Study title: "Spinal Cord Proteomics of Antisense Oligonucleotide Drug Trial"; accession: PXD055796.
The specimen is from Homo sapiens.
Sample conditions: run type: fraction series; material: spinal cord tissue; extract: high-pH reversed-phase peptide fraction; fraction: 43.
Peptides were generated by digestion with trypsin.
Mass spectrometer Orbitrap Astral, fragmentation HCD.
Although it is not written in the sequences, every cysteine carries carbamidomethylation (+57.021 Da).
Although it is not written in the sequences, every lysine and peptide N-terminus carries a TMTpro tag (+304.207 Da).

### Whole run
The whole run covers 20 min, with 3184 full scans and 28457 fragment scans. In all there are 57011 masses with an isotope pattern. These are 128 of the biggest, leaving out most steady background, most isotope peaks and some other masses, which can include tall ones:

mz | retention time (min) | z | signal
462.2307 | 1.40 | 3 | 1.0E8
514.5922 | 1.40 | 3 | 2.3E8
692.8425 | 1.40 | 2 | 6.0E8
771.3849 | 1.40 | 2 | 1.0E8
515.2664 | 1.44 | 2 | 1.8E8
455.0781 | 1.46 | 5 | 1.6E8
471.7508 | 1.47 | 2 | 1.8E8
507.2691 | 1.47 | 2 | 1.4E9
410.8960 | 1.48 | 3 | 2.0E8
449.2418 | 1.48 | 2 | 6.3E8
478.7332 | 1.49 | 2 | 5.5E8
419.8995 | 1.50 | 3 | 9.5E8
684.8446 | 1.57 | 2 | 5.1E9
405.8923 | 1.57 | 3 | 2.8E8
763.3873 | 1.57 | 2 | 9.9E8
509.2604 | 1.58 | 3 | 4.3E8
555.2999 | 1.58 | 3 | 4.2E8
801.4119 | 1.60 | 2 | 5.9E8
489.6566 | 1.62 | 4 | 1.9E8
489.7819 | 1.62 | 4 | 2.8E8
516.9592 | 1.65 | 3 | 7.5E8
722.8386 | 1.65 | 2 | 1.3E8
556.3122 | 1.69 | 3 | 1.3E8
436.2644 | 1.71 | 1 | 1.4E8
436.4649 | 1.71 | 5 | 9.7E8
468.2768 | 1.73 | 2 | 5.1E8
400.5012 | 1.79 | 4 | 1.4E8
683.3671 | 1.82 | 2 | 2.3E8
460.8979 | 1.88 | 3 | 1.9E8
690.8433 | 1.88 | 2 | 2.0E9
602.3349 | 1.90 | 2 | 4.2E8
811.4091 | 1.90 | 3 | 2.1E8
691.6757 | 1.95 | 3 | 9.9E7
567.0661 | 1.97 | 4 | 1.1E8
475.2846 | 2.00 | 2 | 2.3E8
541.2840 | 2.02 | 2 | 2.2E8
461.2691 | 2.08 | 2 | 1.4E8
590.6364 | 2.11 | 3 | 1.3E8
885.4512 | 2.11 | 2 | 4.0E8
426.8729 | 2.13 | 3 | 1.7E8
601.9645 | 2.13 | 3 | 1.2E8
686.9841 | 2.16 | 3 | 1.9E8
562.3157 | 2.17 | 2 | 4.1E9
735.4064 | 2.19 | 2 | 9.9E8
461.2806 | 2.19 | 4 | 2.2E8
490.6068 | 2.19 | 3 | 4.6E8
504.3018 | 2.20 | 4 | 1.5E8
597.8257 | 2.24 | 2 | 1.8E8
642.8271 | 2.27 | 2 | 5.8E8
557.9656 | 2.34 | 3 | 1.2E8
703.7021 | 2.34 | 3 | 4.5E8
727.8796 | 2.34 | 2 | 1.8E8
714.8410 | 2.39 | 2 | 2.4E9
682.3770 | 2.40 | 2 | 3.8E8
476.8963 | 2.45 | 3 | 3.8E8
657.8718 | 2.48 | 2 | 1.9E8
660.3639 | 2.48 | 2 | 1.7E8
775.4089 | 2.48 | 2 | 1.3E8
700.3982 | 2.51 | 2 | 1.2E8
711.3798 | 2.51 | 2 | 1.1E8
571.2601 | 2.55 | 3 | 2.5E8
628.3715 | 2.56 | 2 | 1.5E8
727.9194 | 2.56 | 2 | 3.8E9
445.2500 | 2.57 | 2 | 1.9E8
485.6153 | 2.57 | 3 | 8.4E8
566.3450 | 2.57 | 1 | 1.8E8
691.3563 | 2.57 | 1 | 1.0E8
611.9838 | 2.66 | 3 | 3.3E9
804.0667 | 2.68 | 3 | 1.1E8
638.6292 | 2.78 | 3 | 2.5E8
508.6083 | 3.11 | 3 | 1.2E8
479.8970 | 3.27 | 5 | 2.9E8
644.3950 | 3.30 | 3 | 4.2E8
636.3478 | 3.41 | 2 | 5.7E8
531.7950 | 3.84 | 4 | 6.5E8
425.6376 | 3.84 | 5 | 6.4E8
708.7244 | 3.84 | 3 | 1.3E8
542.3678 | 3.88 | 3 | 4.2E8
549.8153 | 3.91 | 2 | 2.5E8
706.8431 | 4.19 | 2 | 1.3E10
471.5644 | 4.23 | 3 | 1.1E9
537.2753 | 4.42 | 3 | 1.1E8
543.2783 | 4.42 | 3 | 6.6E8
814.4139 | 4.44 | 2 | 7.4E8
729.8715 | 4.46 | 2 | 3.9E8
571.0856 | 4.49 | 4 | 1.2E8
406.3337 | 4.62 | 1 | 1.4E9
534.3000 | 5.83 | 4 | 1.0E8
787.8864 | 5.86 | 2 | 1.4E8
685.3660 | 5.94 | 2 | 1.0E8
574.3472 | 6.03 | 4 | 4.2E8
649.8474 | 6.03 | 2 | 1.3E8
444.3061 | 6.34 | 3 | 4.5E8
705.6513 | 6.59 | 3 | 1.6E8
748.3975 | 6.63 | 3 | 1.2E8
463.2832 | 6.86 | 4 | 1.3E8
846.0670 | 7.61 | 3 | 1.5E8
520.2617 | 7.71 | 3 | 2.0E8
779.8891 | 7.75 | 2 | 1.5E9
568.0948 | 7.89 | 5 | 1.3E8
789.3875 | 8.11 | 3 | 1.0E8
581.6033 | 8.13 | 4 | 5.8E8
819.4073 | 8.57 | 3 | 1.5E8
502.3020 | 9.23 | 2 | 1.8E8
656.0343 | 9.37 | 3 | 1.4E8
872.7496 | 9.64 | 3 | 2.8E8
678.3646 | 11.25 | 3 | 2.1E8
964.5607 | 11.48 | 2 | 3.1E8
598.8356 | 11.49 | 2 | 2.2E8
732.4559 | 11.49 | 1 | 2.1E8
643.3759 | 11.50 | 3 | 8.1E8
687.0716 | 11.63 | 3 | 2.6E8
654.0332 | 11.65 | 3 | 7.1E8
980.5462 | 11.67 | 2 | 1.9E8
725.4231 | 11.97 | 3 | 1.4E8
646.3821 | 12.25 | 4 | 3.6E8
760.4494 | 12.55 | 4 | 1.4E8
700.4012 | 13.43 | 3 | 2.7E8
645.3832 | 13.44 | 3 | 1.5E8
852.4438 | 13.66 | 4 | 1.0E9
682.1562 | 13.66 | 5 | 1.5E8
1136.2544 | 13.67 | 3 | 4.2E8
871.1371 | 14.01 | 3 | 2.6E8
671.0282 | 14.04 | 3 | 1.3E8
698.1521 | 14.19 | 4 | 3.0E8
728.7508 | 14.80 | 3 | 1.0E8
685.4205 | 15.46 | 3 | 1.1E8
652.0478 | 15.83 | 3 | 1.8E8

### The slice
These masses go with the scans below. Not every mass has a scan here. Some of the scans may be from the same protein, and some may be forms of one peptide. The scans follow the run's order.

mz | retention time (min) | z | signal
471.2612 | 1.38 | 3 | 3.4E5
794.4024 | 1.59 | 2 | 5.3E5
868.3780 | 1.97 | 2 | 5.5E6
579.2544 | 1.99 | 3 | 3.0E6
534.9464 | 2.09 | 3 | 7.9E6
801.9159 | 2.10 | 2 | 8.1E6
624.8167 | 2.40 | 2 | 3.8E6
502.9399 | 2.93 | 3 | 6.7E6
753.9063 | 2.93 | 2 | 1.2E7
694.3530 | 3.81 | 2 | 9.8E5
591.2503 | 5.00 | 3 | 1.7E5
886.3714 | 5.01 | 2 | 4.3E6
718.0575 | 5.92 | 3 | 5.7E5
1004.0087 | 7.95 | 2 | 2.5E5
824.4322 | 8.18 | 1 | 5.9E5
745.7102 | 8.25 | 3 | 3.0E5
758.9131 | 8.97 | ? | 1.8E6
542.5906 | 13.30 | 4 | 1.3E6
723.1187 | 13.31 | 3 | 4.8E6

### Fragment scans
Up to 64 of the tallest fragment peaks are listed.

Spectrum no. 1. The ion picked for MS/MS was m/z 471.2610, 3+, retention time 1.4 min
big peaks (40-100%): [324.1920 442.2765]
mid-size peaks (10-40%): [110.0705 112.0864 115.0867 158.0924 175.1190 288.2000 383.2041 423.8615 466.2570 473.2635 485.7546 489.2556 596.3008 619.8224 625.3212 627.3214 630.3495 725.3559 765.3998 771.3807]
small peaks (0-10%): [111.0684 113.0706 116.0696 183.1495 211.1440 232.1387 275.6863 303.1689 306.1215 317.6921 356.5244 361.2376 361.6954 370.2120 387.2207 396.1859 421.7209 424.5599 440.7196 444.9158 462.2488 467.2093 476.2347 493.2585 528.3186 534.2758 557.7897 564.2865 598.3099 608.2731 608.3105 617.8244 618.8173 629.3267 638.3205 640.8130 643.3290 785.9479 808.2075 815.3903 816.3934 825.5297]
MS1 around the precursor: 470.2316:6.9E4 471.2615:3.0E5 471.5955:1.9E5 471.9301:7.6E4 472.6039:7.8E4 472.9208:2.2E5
Putative IDs:
  RADHGEPIGR, firm
From: Heat shock protein HSP 90-beta (HSP90AB1, P08238)
Fragment annotation: y1 (175.1190) | y2 (232.1387) | y4 (442.2765) | y7 (765.3998) | y7 2+ (383.2041) | y8 2+ (440.7196) | y9 2+ (476.2347) | b3 2+ (324.1920) | b6 2+ (485.7546) | b7 2+ (534.2758) | y1-NH3 (158.0924) | b3-NH3 (630.3495) | PI-CO internal (183.1495) | PI internal (211.1440) | H immonium (110.0705) | R-NH3 immonium (112.0864)

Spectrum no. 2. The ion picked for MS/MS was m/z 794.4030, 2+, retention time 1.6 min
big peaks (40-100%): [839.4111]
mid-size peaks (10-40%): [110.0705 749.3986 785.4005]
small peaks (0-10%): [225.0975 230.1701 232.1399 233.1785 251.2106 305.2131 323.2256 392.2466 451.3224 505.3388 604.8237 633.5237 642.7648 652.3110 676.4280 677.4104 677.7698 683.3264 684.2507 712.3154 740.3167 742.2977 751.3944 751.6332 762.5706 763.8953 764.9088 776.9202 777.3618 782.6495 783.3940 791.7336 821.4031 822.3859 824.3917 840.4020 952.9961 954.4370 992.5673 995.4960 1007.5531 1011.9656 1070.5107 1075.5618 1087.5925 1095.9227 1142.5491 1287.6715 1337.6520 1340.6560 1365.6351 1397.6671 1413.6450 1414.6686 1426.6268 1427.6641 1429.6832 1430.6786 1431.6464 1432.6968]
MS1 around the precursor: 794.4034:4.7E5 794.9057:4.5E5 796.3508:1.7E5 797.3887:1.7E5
Putative IDs:
  SLEDPQTHSNR, firm
From: Heat shock protein HSP 90-beta (HSP90AB1, P08238)
Fragment annotation: y7 (839.4111) | y8 (954.4370) | b1 (392.2466) | b4 (749.3986) | b7 (1075.5618) | y7-H2O (821.4031) | y7-NH3 (822.3859) | prec-H2O 2+ (785.4005) | HS internal (225.0975) | H immonium (110.0705) | cleaved tag (305.2131)

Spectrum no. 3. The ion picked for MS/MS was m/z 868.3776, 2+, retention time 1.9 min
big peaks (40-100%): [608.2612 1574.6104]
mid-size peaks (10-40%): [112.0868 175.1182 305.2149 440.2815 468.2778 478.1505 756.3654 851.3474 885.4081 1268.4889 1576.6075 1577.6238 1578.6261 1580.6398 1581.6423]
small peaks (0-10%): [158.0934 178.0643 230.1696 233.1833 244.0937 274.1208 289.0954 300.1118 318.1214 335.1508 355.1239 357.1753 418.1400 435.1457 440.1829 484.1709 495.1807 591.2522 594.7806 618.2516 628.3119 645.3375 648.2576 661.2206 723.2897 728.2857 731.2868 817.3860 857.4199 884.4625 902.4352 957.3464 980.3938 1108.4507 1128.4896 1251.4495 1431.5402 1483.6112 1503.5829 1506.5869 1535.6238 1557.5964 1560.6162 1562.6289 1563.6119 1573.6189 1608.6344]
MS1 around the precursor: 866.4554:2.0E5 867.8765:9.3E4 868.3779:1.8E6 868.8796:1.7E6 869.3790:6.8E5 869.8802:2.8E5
Putative IDs:
  YCQEQDLCCR, firm
From: Tubulointerstitial nephritis antigen-like (TINAGL1, Q9GZM7)
Fragment annotation: y1 (175.1182) | y2 (335.1508) | y3 (495.1807) | y4 (608.2612) | y5 (723.2897) | y6 (851.3474) | y7 (980.3938) | y8 (1108.4507) | y9 (1268.4889) | b1 (468.2778) | b2 (628.3119) | b3 (756.3654) | b4 (885.4081) | b6 (1128.4896) | y1-NH3 (158.0934) | y2-NH3 (318.1214) | y3-NH3 (478.1505) | y9-NH3 (1251.4495) | a1 (440.2815) | a4 (857.4199) | QD internal (244.0937) | LC internal (274.1208) | CQ internal (289.0954) | QDL internal (357.1753) | CQE internal (418.1400) | R-NH3 immonium (112.0868) | cleaved tag (305.2149)

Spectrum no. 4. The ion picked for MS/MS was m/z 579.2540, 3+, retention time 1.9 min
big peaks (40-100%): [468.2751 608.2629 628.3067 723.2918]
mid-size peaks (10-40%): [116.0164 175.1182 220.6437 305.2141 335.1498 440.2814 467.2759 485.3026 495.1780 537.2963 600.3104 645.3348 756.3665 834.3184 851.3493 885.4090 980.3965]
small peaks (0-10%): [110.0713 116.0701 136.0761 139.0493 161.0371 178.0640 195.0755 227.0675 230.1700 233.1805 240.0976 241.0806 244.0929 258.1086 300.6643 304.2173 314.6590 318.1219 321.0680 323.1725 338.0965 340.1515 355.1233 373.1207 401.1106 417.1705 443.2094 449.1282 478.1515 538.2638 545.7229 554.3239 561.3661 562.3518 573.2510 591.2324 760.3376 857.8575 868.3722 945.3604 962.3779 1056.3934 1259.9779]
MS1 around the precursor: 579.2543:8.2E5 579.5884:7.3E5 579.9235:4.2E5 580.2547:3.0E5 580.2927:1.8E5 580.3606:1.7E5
The same neutral mass as scan 3, at another charge and at about the same time. Recurring here: that scan's b4, y1, y2, y3, y4, y5, y6 and y7.
Putative IDs:
  YCQEQDLCCR, firm
From: Tubulointerstitial nephritis antigen-like (TINAGL1, Q9GZM7)
Fragment annotation: y1 (175.1182) | y2 (335.1498) | y3 (495.1780) | y4 (608.2629) | y5 (723.2918) | y6 (851.3493) | y7 (980.3965) | b1 (468.2751) | b2 (628.3067) | b3 (756.3665) | b4 (885.4090) | y2-NH3 (318.1219) | y3-NH3 (478.1515) | y4-NH3 (591.2324) | y6-NH3 (834.3184) | y6-H2O 2+ (417.1705) | y7-H2O (962.3779) | y8-H2O 2+ (545.7229) | a1 (440.2814) | a2 (600.3104) | prec-H2O 3+ (573.2510) | QE-H2O internal (240.0976) | QD internal (244.0929) | QE internal (258.1086) | CC internal (321.0680) | Y immonium (136.0761) | cleaved tag (305.2141)

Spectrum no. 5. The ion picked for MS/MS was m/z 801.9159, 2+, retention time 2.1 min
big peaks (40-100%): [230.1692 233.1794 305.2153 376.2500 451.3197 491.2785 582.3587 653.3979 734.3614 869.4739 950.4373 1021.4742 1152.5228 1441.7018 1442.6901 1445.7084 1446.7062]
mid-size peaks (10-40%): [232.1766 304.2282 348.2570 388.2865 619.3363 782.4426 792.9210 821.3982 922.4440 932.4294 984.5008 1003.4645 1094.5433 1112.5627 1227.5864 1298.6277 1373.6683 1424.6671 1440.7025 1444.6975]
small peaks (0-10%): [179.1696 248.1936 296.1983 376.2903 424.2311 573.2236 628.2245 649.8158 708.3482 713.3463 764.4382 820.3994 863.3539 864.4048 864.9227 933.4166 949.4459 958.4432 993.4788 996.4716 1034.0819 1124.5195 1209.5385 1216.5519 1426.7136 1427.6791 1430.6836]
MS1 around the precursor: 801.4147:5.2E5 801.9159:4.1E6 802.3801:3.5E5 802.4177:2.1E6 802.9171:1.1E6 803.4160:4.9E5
Putative IDs:
  ADQDSEAMK, firm
From: Talin-1 (TLN1, Q9Y490)
Fragment annotation: y1 (451.3197) | y2 (582.3587) | y3 (653.3979) | y4 (782.4426) | y5 (869.4739) | y6 (984.5008) | y7 (1112.5627) | y8 (1227.5864) | b1 (376.2500) | b2 (491.2785) | b3 (619.3363) | b4 (734.3614) | b5 (821.3982) | b6 (950.4373) | b7 (1021.4742) | b8 (1152.5228) | y4-H2O (764.4382) | y7-H2O (1094.5433) | b6-H2O (932.4294) | b6-NH3 (933.4166) | b7-H2O (1003.4645) | a1 (348.2570) | a6 (922.4440) | a7 (993.4788) | a8 (1124.5195) | prec-H2O 2+ (792.9210) | cleaved tag (305.2153)

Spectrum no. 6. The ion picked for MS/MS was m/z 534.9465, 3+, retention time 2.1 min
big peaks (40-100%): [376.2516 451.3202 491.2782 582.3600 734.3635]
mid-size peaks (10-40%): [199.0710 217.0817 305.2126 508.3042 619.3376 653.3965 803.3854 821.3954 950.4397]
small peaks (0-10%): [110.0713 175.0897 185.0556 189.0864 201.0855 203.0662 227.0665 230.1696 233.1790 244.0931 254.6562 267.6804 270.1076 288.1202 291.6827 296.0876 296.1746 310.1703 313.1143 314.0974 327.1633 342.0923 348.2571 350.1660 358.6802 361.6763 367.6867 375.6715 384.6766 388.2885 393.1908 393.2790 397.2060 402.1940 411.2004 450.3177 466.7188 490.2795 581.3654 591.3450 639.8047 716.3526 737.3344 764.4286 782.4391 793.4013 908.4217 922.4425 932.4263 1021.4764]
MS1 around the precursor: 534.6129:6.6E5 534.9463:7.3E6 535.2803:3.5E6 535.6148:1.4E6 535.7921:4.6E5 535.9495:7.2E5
The same neutral mass as scan 5, at another charge and at about the same time. The peaks in common include that scan's b4, b5, b6, b7, y1, y2, y3 and y4.
Putative IDs:
  ADQDSEAMK, firm
From: Talin-1 (TLN1, Q9Y490)
Fragment annotation: y1 (451.3202) | y2 (582.3600) | y2 2+ (291.6827) | y3 (653.3965) | y4 (782.4391) | b1 (376.2516) | b2 (491.2782) | b3 (619.3376) | b4 (734.3635) | b5 (821.3954) | b6 (950.4397) | b7 (1021.4764) | y4-H2O (764.4286) | b4-H2O (716.3526) | b5-H2O (803.3854) | b6-H2O (932.4263) | a1 (348.2571) | a3 (591.3450) | a5 (793.4013) | a6 (922.4425) | DS-H2O internal (185.0556) | SE-CO internal (189.0864) | SE-H2O internal (199.0710) | EA internal (201.0855) | DS internal (203.0662) | SE internal (217.0817) | DQ internal (244.0931) | SEA-H2O internal (270.1076) | SEA internal (288.1202) | cleaved tag (305.2126)

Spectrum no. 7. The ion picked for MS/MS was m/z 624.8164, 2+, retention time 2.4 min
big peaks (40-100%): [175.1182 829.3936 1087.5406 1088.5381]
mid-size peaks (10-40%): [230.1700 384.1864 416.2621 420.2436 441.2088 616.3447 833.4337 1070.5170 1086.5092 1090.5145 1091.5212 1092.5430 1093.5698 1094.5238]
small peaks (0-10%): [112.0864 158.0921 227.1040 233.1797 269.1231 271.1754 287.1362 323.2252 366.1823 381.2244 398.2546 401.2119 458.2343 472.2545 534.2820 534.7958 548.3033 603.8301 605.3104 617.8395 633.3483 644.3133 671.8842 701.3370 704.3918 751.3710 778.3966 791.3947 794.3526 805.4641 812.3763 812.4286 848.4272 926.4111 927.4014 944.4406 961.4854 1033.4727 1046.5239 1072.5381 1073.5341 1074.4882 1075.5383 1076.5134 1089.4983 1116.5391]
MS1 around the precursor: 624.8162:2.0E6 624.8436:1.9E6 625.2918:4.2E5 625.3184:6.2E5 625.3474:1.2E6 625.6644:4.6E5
Putative IDs:
  N[+0.9840]GAGWGPER, firm
From: Integrin beta-4 (ITGB4, P16144)
Fragment annotation: y1 (175.1182) | y3 (401.2119) | y4 (458.2343) | y5 (644.3133) | y6 (701.3370) | y8 (829.3936) | b1 (420.2436) | b3 (548.3033) | b4 (605.3104) | b5 (791.3947) | b6 (848.4272) | y1-NH3 (158.0921) | y2-NH3 (287.1362) | y3-NH3 (384.1864) | y4-NH3 (441.2088) | y8-NH3 (812.3763) | R-NH3 immonium (112.0864)

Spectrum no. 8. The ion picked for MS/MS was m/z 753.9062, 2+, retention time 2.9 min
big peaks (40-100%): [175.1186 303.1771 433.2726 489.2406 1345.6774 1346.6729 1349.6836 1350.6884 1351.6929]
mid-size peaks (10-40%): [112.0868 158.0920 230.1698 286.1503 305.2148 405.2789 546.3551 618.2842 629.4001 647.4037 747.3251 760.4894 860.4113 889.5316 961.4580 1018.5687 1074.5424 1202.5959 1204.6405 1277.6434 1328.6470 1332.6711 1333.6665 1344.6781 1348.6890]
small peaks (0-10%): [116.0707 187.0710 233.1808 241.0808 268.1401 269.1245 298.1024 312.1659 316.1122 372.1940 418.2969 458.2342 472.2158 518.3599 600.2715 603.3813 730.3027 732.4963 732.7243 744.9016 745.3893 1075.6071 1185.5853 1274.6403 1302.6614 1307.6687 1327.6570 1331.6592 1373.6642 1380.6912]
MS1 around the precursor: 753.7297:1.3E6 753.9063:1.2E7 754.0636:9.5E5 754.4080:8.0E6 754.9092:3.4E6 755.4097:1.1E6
Putative IDs:
  QITIEEGEQR, firm
From: Ras-related protein Rab-6B (RAB6B, Q9NRW1)
Fragment annotation: y1 (175.1186) | y2 (303.1771) | y4 (489.2406) | y5 (618.2842) | y6 (747.3251) | y7 (860.4113) | y8 (961.4580) | y9 (1074.5424) | b1 (433.2726) | b2 (546.3551) | b3 (647.4037) | b4 (760.4894) | b5 (889.5316) | b6 (1018.5687) | b8 (1204.6405) | y1-NH3 (158.0920) | y2-NH3 (286.1503) | y4-NH3 (472.2158) | y5-H2O (600.2715) | y6-NH3 (730.3027) | b3-H2O (629.4001) | a1 (405.2789) | a2 (518.3599) | a4 (732.4963) | prec-H2O 2+ (744.9016) | prec-NH3 2+ (745.3893) | EG internal (187.0710) | EEG-H2O internal (298.1024) | EEG internal (316.1122) | R-NH3 immonium (112.0868) | cleaved tag (305.2148)

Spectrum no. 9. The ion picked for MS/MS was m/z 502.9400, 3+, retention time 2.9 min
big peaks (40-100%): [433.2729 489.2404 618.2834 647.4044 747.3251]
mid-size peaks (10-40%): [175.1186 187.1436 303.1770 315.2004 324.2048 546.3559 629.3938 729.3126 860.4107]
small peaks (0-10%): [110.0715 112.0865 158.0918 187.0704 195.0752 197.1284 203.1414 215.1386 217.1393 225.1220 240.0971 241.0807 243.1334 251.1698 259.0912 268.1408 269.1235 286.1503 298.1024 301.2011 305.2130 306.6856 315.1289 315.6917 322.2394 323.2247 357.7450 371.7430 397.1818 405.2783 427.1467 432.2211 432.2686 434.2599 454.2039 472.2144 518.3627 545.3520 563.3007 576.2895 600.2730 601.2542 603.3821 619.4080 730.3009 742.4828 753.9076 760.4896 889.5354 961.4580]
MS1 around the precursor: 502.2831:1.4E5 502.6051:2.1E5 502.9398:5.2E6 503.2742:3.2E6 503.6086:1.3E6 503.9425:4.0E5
The same neutral mass as scan 8, at another charge and at about the same time. Shared peaks include scan 8's b5, y1, y2, y4, y5, y6, y7 and y8.
Putative IDs:
  QITIEEGEQR, firm
From: Ras-related protein Rab-6B (RAB6B, Q9NRW1)
Fragment annotation: y1 (175.1186) | y2 (303.1770) | y3 (432.2211) | y4 (489.2404) | y5 (618.2834) | y6 (747.3251) | y7 (860.4107) | y8 (961.4580) | b1 (433.2729) | b2 (546.3559) | b3 (647.4044) | b4 (760.4896) | b5 (889.5354) | y1-NH3 (158.0918) | y2-NH3 (286.1503) | y4-NH3 (472.2144) | y5-H2O (600.2730) | y5-NH3 (601.2542) | y6-H2O (729.3126) | y6-NH3 (730.3009) | b3-H2O (629.3938) | b4-H2O (742.4828) | a1 (405.2783) | a2 (518.3627) | a3 (619.4080) | prec 2+ (753.9076) | EG internal (187.0704) | IT-CO internal (187.1436) | IT-H2O internal (197.1284) | IT internal (215.1386) | IE-H2O internal (225.1220) | EE-H2O internal (241.0807) | IE internal (243.1334) | EE internal (259.0912) | GEQ internal (315.1289) | R-NH3 immonium (112.0865) | cleaved tag (305.2130)

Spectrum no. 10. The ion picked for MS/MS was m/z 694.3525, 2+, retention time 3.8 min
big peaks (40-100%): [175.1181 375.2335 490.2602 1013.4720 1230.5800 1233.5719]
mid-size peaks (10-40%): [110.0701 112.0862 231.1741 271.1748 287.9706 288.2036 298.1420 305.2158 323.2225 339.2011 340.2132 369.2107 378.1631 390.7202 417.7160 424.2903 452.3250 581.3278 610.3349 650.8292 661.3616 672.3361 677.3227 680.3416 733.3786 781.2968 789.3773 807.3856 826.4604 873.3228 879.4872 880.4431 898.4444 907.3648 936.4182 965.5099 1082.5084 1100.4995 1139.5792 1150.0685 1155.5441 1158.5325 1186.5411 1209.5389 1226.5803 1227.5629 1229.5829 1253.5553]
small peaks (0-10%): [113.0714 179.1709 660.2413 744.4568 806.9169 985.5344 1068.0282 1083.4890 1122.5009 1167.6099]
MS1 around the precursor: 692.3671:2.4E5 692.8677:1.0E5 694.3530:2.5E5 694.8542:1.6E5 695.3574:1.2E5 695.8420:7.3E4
Putative IDs:
  FETTDDSLR, firm
From: Heterogeneous nuclear ribonucleoprotein A3 (HNRNPA3, P51991)
Fragment annotation: y1 (175.1181) | y2 (288.2036) | y3 (375.2335) | y4 (490.2602) | y7 (807.3856) | y8 (936.4182) | b2 (581.3278) | b5 (898.4444) | b6 (1013.4720) | b7 (1100.4995) | y2-NH3 (271.1748) | y7-H2O (789.3773) | b5-H2O (880.4431) | a1 (424.2903) | R-NH3 immonium (112.0862) | cleaved tag (305.2158)

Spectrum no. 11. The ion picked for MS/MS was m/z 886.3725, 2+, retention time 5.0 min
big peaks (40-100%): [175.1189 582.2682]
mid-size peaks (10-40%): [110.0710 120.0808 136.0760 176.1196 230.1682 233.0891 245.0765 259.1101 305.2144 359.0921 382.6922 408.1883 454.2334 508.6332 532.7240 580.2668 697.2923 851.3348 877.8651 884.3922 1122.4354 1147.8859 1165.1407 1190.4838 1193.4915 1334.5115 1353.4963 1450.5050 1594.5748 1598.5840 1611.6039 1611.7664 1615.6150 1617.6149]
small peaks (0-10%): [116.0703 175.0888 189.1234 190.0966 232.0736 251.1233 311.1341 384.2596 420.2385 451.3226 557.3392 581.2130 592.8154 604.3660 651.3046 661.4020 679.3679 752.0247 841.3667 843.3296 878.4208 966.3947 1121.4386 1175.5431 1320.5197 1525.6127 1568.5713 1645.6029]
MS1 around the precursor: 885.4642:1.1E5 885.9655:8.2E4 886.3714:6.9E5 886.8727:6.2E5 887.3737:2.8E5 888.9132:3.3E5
Putative IDs:
  DCAYCTDEMFR, firm
From: Integrin beta-4 (ITGB4, P16144)
Fragment annotation: y1 (175.1189) | y4 (582.2682) | y5 (697.2923) | y8 (1121.4386) | b1 (420.2385) | b2 (580.2668) | b3 (651.3046) | b7 (1190.4838) | y10-H2O (1334.5115) | prec-NH3 2+ (877.8651) | F immonium (120.0808) | Y immonium (136.0760) | cleaved tag (305.2144) | y8 isotope (1122.4354)

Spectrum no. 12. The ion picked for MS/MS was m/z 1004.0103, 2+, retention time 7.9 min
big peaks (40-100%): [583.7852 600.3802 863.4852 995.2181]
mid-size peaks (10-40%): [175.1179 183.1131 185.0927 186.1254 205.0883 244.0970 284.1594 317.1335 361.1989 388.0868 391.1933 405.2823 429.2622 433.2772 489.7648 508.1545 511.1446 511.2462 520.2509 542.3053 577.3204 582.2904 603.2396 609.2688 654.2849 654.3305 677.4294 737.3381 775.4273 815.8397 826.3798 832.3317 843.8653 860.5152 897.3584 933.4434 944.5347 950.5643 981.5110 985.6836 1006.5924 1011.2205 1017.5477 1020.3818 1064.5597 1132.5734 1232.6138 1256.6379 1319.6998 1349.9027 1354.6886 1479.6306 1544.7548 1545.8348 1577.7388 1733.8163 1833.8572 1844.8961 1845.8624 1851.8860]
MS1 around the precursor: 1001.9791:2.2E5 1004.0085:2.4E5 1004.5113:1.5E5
Putative IDs:
  QLNDIEDCDLNVVR, fair
From: Proto-oncogene c-Rel (REL, Q04864), if the peptide is right
Fragment annotation: y1 (175.1179) | y5 (600.3802) | b1 (433.2772) | b4 (775.4273) | b6 (1017.5477) | b7 (1132.5734) | b12 (1733.8163) | a1 (405.2823)

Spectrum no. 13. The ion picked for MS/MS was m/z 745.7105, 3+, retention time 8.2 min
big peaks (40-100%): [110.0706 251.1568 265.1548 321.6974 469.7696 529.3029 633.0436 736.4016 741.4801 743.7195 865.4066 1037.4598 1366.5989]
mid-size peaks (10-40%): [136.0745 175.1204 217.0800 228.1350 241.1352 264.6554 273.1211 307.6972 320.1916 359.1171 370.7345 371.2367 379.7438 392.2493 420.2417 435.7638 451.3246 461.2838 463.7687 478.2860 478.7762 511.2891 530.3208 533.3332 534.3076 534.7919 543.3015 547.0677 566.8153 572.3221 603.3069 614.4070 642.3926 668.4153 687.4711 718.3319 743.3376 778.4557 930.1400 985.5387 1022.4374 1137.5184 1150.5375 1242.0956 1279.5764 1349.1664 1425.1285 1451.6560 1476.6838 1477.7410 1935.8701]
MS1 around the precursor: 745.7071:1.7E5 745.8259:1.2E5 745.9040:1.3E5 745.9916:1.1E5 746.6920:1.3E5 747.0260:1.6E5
Putative IDs:
  SHIVQSEIGDFDEALDR, firm
From: FERM, ARHGEF and pleckstrin domain-containing protein 1 (FARP1, Q9Y4F1)
Fragment annotation: y1 (175.1204) | y5 (603.3069) | y6 (718.3319) | y7 (865.4066) | y9 (1037.4598) | y10 (1150.5375) | y11 (1279.5764) | y12 (1366.5989) | b1 (392.2493) | b2 (529.3029) | b2 2+ (265.1548) | b3 (642.3926) | b3 2+ (321.6974) | b4 2+ (371.2367) | b6 2+ (478.7762) | b7 2+ (543.3015) | y2-NH3 (273.1211) | y13-H2O (1476.6838) | b2-H2O (511.2891) | b6-H2O 2+ (469.7696) | b7-NH3 2+ (534.7919) | SE internal (217.0800) | VQ internal (228.1350) | H immonium (110.0706)

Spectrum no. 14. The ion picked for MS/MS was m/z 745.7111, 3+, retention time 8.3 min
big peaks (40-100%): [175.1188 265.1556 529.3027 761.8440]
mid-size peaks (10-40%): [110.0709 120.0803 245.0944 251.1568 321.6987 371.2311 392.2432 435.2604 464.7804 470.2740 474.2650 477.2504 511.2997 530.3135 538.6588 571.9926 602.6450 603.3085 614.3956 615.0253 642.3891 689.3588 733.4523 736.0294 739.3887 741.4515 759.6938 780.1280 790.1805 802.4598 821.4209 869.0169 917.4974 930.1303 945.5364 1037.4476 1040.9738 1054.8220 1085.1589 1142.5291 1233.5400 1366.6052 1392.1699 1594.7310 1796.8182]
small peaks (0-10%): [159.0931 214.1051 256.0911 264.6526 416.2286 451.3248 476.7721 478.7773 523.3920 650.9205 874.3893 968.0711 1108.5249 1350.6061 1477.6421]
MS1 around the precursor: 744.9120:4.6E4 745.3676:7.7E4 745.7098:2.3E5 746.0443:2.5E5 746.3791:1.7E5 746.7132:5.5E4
The same precursor as scan 13 and at about the same time. The peaks in common include scan 13's b3, b3 2+, b4 2+, b6 2+, y1, y5, y9 and y12.
Putative IDs:
  SHIVQSEIGDFDEALDR, firm
From: FERM, ARHGEF and pleckstrin domain-containing protein 1 (FARP1, Q9Y4F1)
Fragment annotation: y1 (175.1188) | y4 (474.2650) | y5 (603.3085) | y9 (1037.4476) | y12 (1366.6052) | b1 (392.2432) | b2 (529.3027) | b2 2+ (265.1556) | b3 (642.3891) | b3 2+ (321.6987) | b4 (741.4515) | b4 2+ (371.2311) | b5 2+ (435.2604) | b6 2+ (478.7773) | y13-NH3 (1477.6421) | b2-H2O (511.2997) | a3 (614.3956) | H immonium (110.0709) | F immonium (120.0803)

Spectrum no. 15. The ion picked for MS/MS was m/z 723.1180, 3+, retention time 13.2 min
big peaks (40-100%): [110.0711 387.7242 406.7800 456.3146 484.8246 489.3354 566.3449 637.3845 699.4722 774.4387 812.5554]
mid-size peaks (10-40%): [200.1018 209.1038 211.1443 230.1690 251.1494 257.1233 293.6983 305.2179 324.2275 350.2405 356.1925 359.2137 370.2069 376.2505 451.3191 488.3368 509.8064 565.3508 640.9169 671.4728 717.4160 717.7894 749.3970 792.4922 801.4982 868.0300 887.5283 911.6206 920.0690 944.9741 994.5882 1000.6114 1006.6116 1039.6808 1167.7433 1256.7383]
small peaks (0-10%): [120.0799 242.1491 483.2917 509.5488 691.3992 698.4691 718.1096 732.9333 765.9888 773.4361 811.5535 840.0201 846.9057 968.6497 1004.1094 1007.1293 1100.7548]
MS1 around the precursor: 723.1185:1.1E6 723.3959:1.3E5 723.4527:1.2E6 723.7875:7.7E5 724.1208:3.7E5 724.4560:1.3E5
Putative IDs:
  ALPLIVGAQLIHADK, firm
From: Heterochromatin protein 1-binding protein 3 (HP1BP3, Q5SSJ5)
Fragment annotation: y1 (451.3191) | y2 (566.3449) | y3 (637.3845) | y4 (774.4387) | y4 2+ (387.7242) | y5 (887.5283) | y6 (1000.6114) | y9 (1256.7383) | y13 2+ (840.0201) | b1 (376.2505) | b2 (489.3354) | b4 (699.4722) | b5 (812.5554) | b6 (911.6206) | b7 (968.6497) | b8 (1039.6808) | b9 (1167.7433) | b12 2+ (765.9888) | b13 2+ (801.4982) | b13-H2O 2+ (792.4922) | a4 (671.4728) | AQ internal (200.1018) | HA internal (209.1038) | LP internal (211.1443) | QL internal (242.1491) | IH internal (251.1494) | GAQ internal (257.1233) | LPL internal (324.2275) | VGAQ internal (356.1925) | GAQL internal (370.2069) | H immonium (110.0711)

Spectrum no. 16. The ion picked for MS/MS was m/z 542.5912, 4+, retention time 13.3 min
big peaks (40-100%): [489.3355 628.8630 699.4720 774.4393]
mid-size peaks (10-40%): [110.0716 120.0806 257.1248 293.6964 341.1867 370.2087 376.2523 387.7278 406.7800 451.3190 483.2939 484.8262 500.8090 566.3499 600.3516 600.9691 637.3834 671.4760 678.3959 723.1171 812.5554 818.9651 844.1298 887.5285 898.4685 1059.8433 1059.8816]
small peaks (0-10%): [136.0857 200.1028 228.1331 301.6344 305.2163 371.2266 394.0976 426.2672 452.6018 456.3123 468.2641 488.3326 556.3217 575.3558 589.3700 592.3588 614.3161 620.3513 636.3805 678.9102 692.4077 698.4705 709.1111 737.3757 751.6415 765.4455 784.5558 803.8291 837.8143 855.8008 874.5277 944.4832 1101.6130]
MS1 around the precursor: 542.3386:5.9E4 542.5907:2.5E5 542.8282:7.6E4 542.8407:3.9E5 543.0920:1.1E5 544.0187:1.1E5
Same neutral mass as scan 15, at another charge and at about the same time. The peaks in common include that scan's b4, b5, y1, y2, y3, y4, y4 2+ and y5.
Putative IDs:
  ALPLIVGAQLIHADK, firm
From: Heterochromatin protein 1-binding protein 3 (HP1BP3, Q5SSJ5)
Fragment annotation: y1 (451.3190) | y2 (566.3499) | y3 (637.3834) | y4 (774.4393) | y4 2+ (387.7278) | y5 (887.5285) | y6 2+ (500.8090) | y8 2+ (600.3516) | y9 2+ (628.8630) | y10 2+ (678.3959) | y10 3+ (452.6018) | b1 (376.2523) | b2 (489.3355) | b4 (699.4720) | b5 (812.5554) | y3-NH3 (620.3513) | y7-NH3 2+ (556.3217) | a4 (671.4760) | a5 (784.5558) | prec 3+ (723.1171) | AQ internal (200.1028) | VGA internal (228.1331) | GAQ internal (257.1248) | GAQL internal (370.2087) | AQLI internal (426.2672) | H immonium (110.0716) | cleaved tag (305.2163)

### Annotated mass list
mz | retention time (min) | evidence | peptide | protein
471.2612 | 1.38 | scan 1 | RADHGEPIGR | HSP90AB1
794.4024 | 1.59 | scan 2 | SLEDPQTHSNR | HSP90AB1
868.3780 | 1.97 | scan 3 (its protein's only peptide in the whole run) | YCQEQDLCCR | TINAGL1 (rests on one peptide)
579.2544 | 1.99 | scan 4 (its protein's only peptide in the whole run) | YCQEQDLCCR | TINAGL1 (rests on one peptide)
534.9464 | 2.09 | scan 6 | ADQDSEAMK | TLN1
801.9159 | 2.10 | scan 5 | ADQDSEAMK | TLN1
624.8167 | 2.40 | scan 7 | N[+0.9840]GAGWGPER | ITGB4
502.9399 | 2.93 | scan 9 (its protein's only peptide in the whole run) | QITIEEGEQR | RAB6B (rests on one peptide)
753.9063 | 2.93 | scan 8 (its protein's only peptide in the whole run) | QITIEEGEQR | RAB6B (rests on one peptide)
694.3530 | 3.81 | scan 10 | FETTDDSLR | HNRNPA3
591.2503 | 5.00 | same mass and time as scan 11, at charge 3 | DCAYCTDEMFR | ITGB4
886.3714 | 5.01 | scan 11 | DCAYCTDEMFR | ITGB4
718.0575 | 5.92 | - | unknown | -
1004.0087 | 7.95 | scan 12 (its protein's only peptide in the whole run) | QLNDIEDCDLNVVR (uncertain) | REL, if the peptide is right (rests on one peptide)
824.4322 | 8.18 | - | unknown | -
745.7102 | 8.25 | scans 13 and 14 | SHIVQSEIGDFDEALDR | FARP1
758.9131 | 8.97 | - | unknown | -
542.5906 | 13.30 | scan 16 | ALPLIVGAQLIHADK | HP1BP3
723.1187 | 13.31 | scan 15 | ALPLIVGAQLIHADK | HP1BP3

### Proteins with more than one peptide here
- Scans 1 and 2: 2 peptides of Heat shock protein HSP 90-beta (HSP90AB1, P08238). These scans cover residues 168-177 and 669-679 of its 724 residues.
- Scans 7 and 11: 2 peptides of Integrin beta-4 (ITGB4, P16144). These scans cover residues 47-57 and 1302-1310 of its 1822 residues.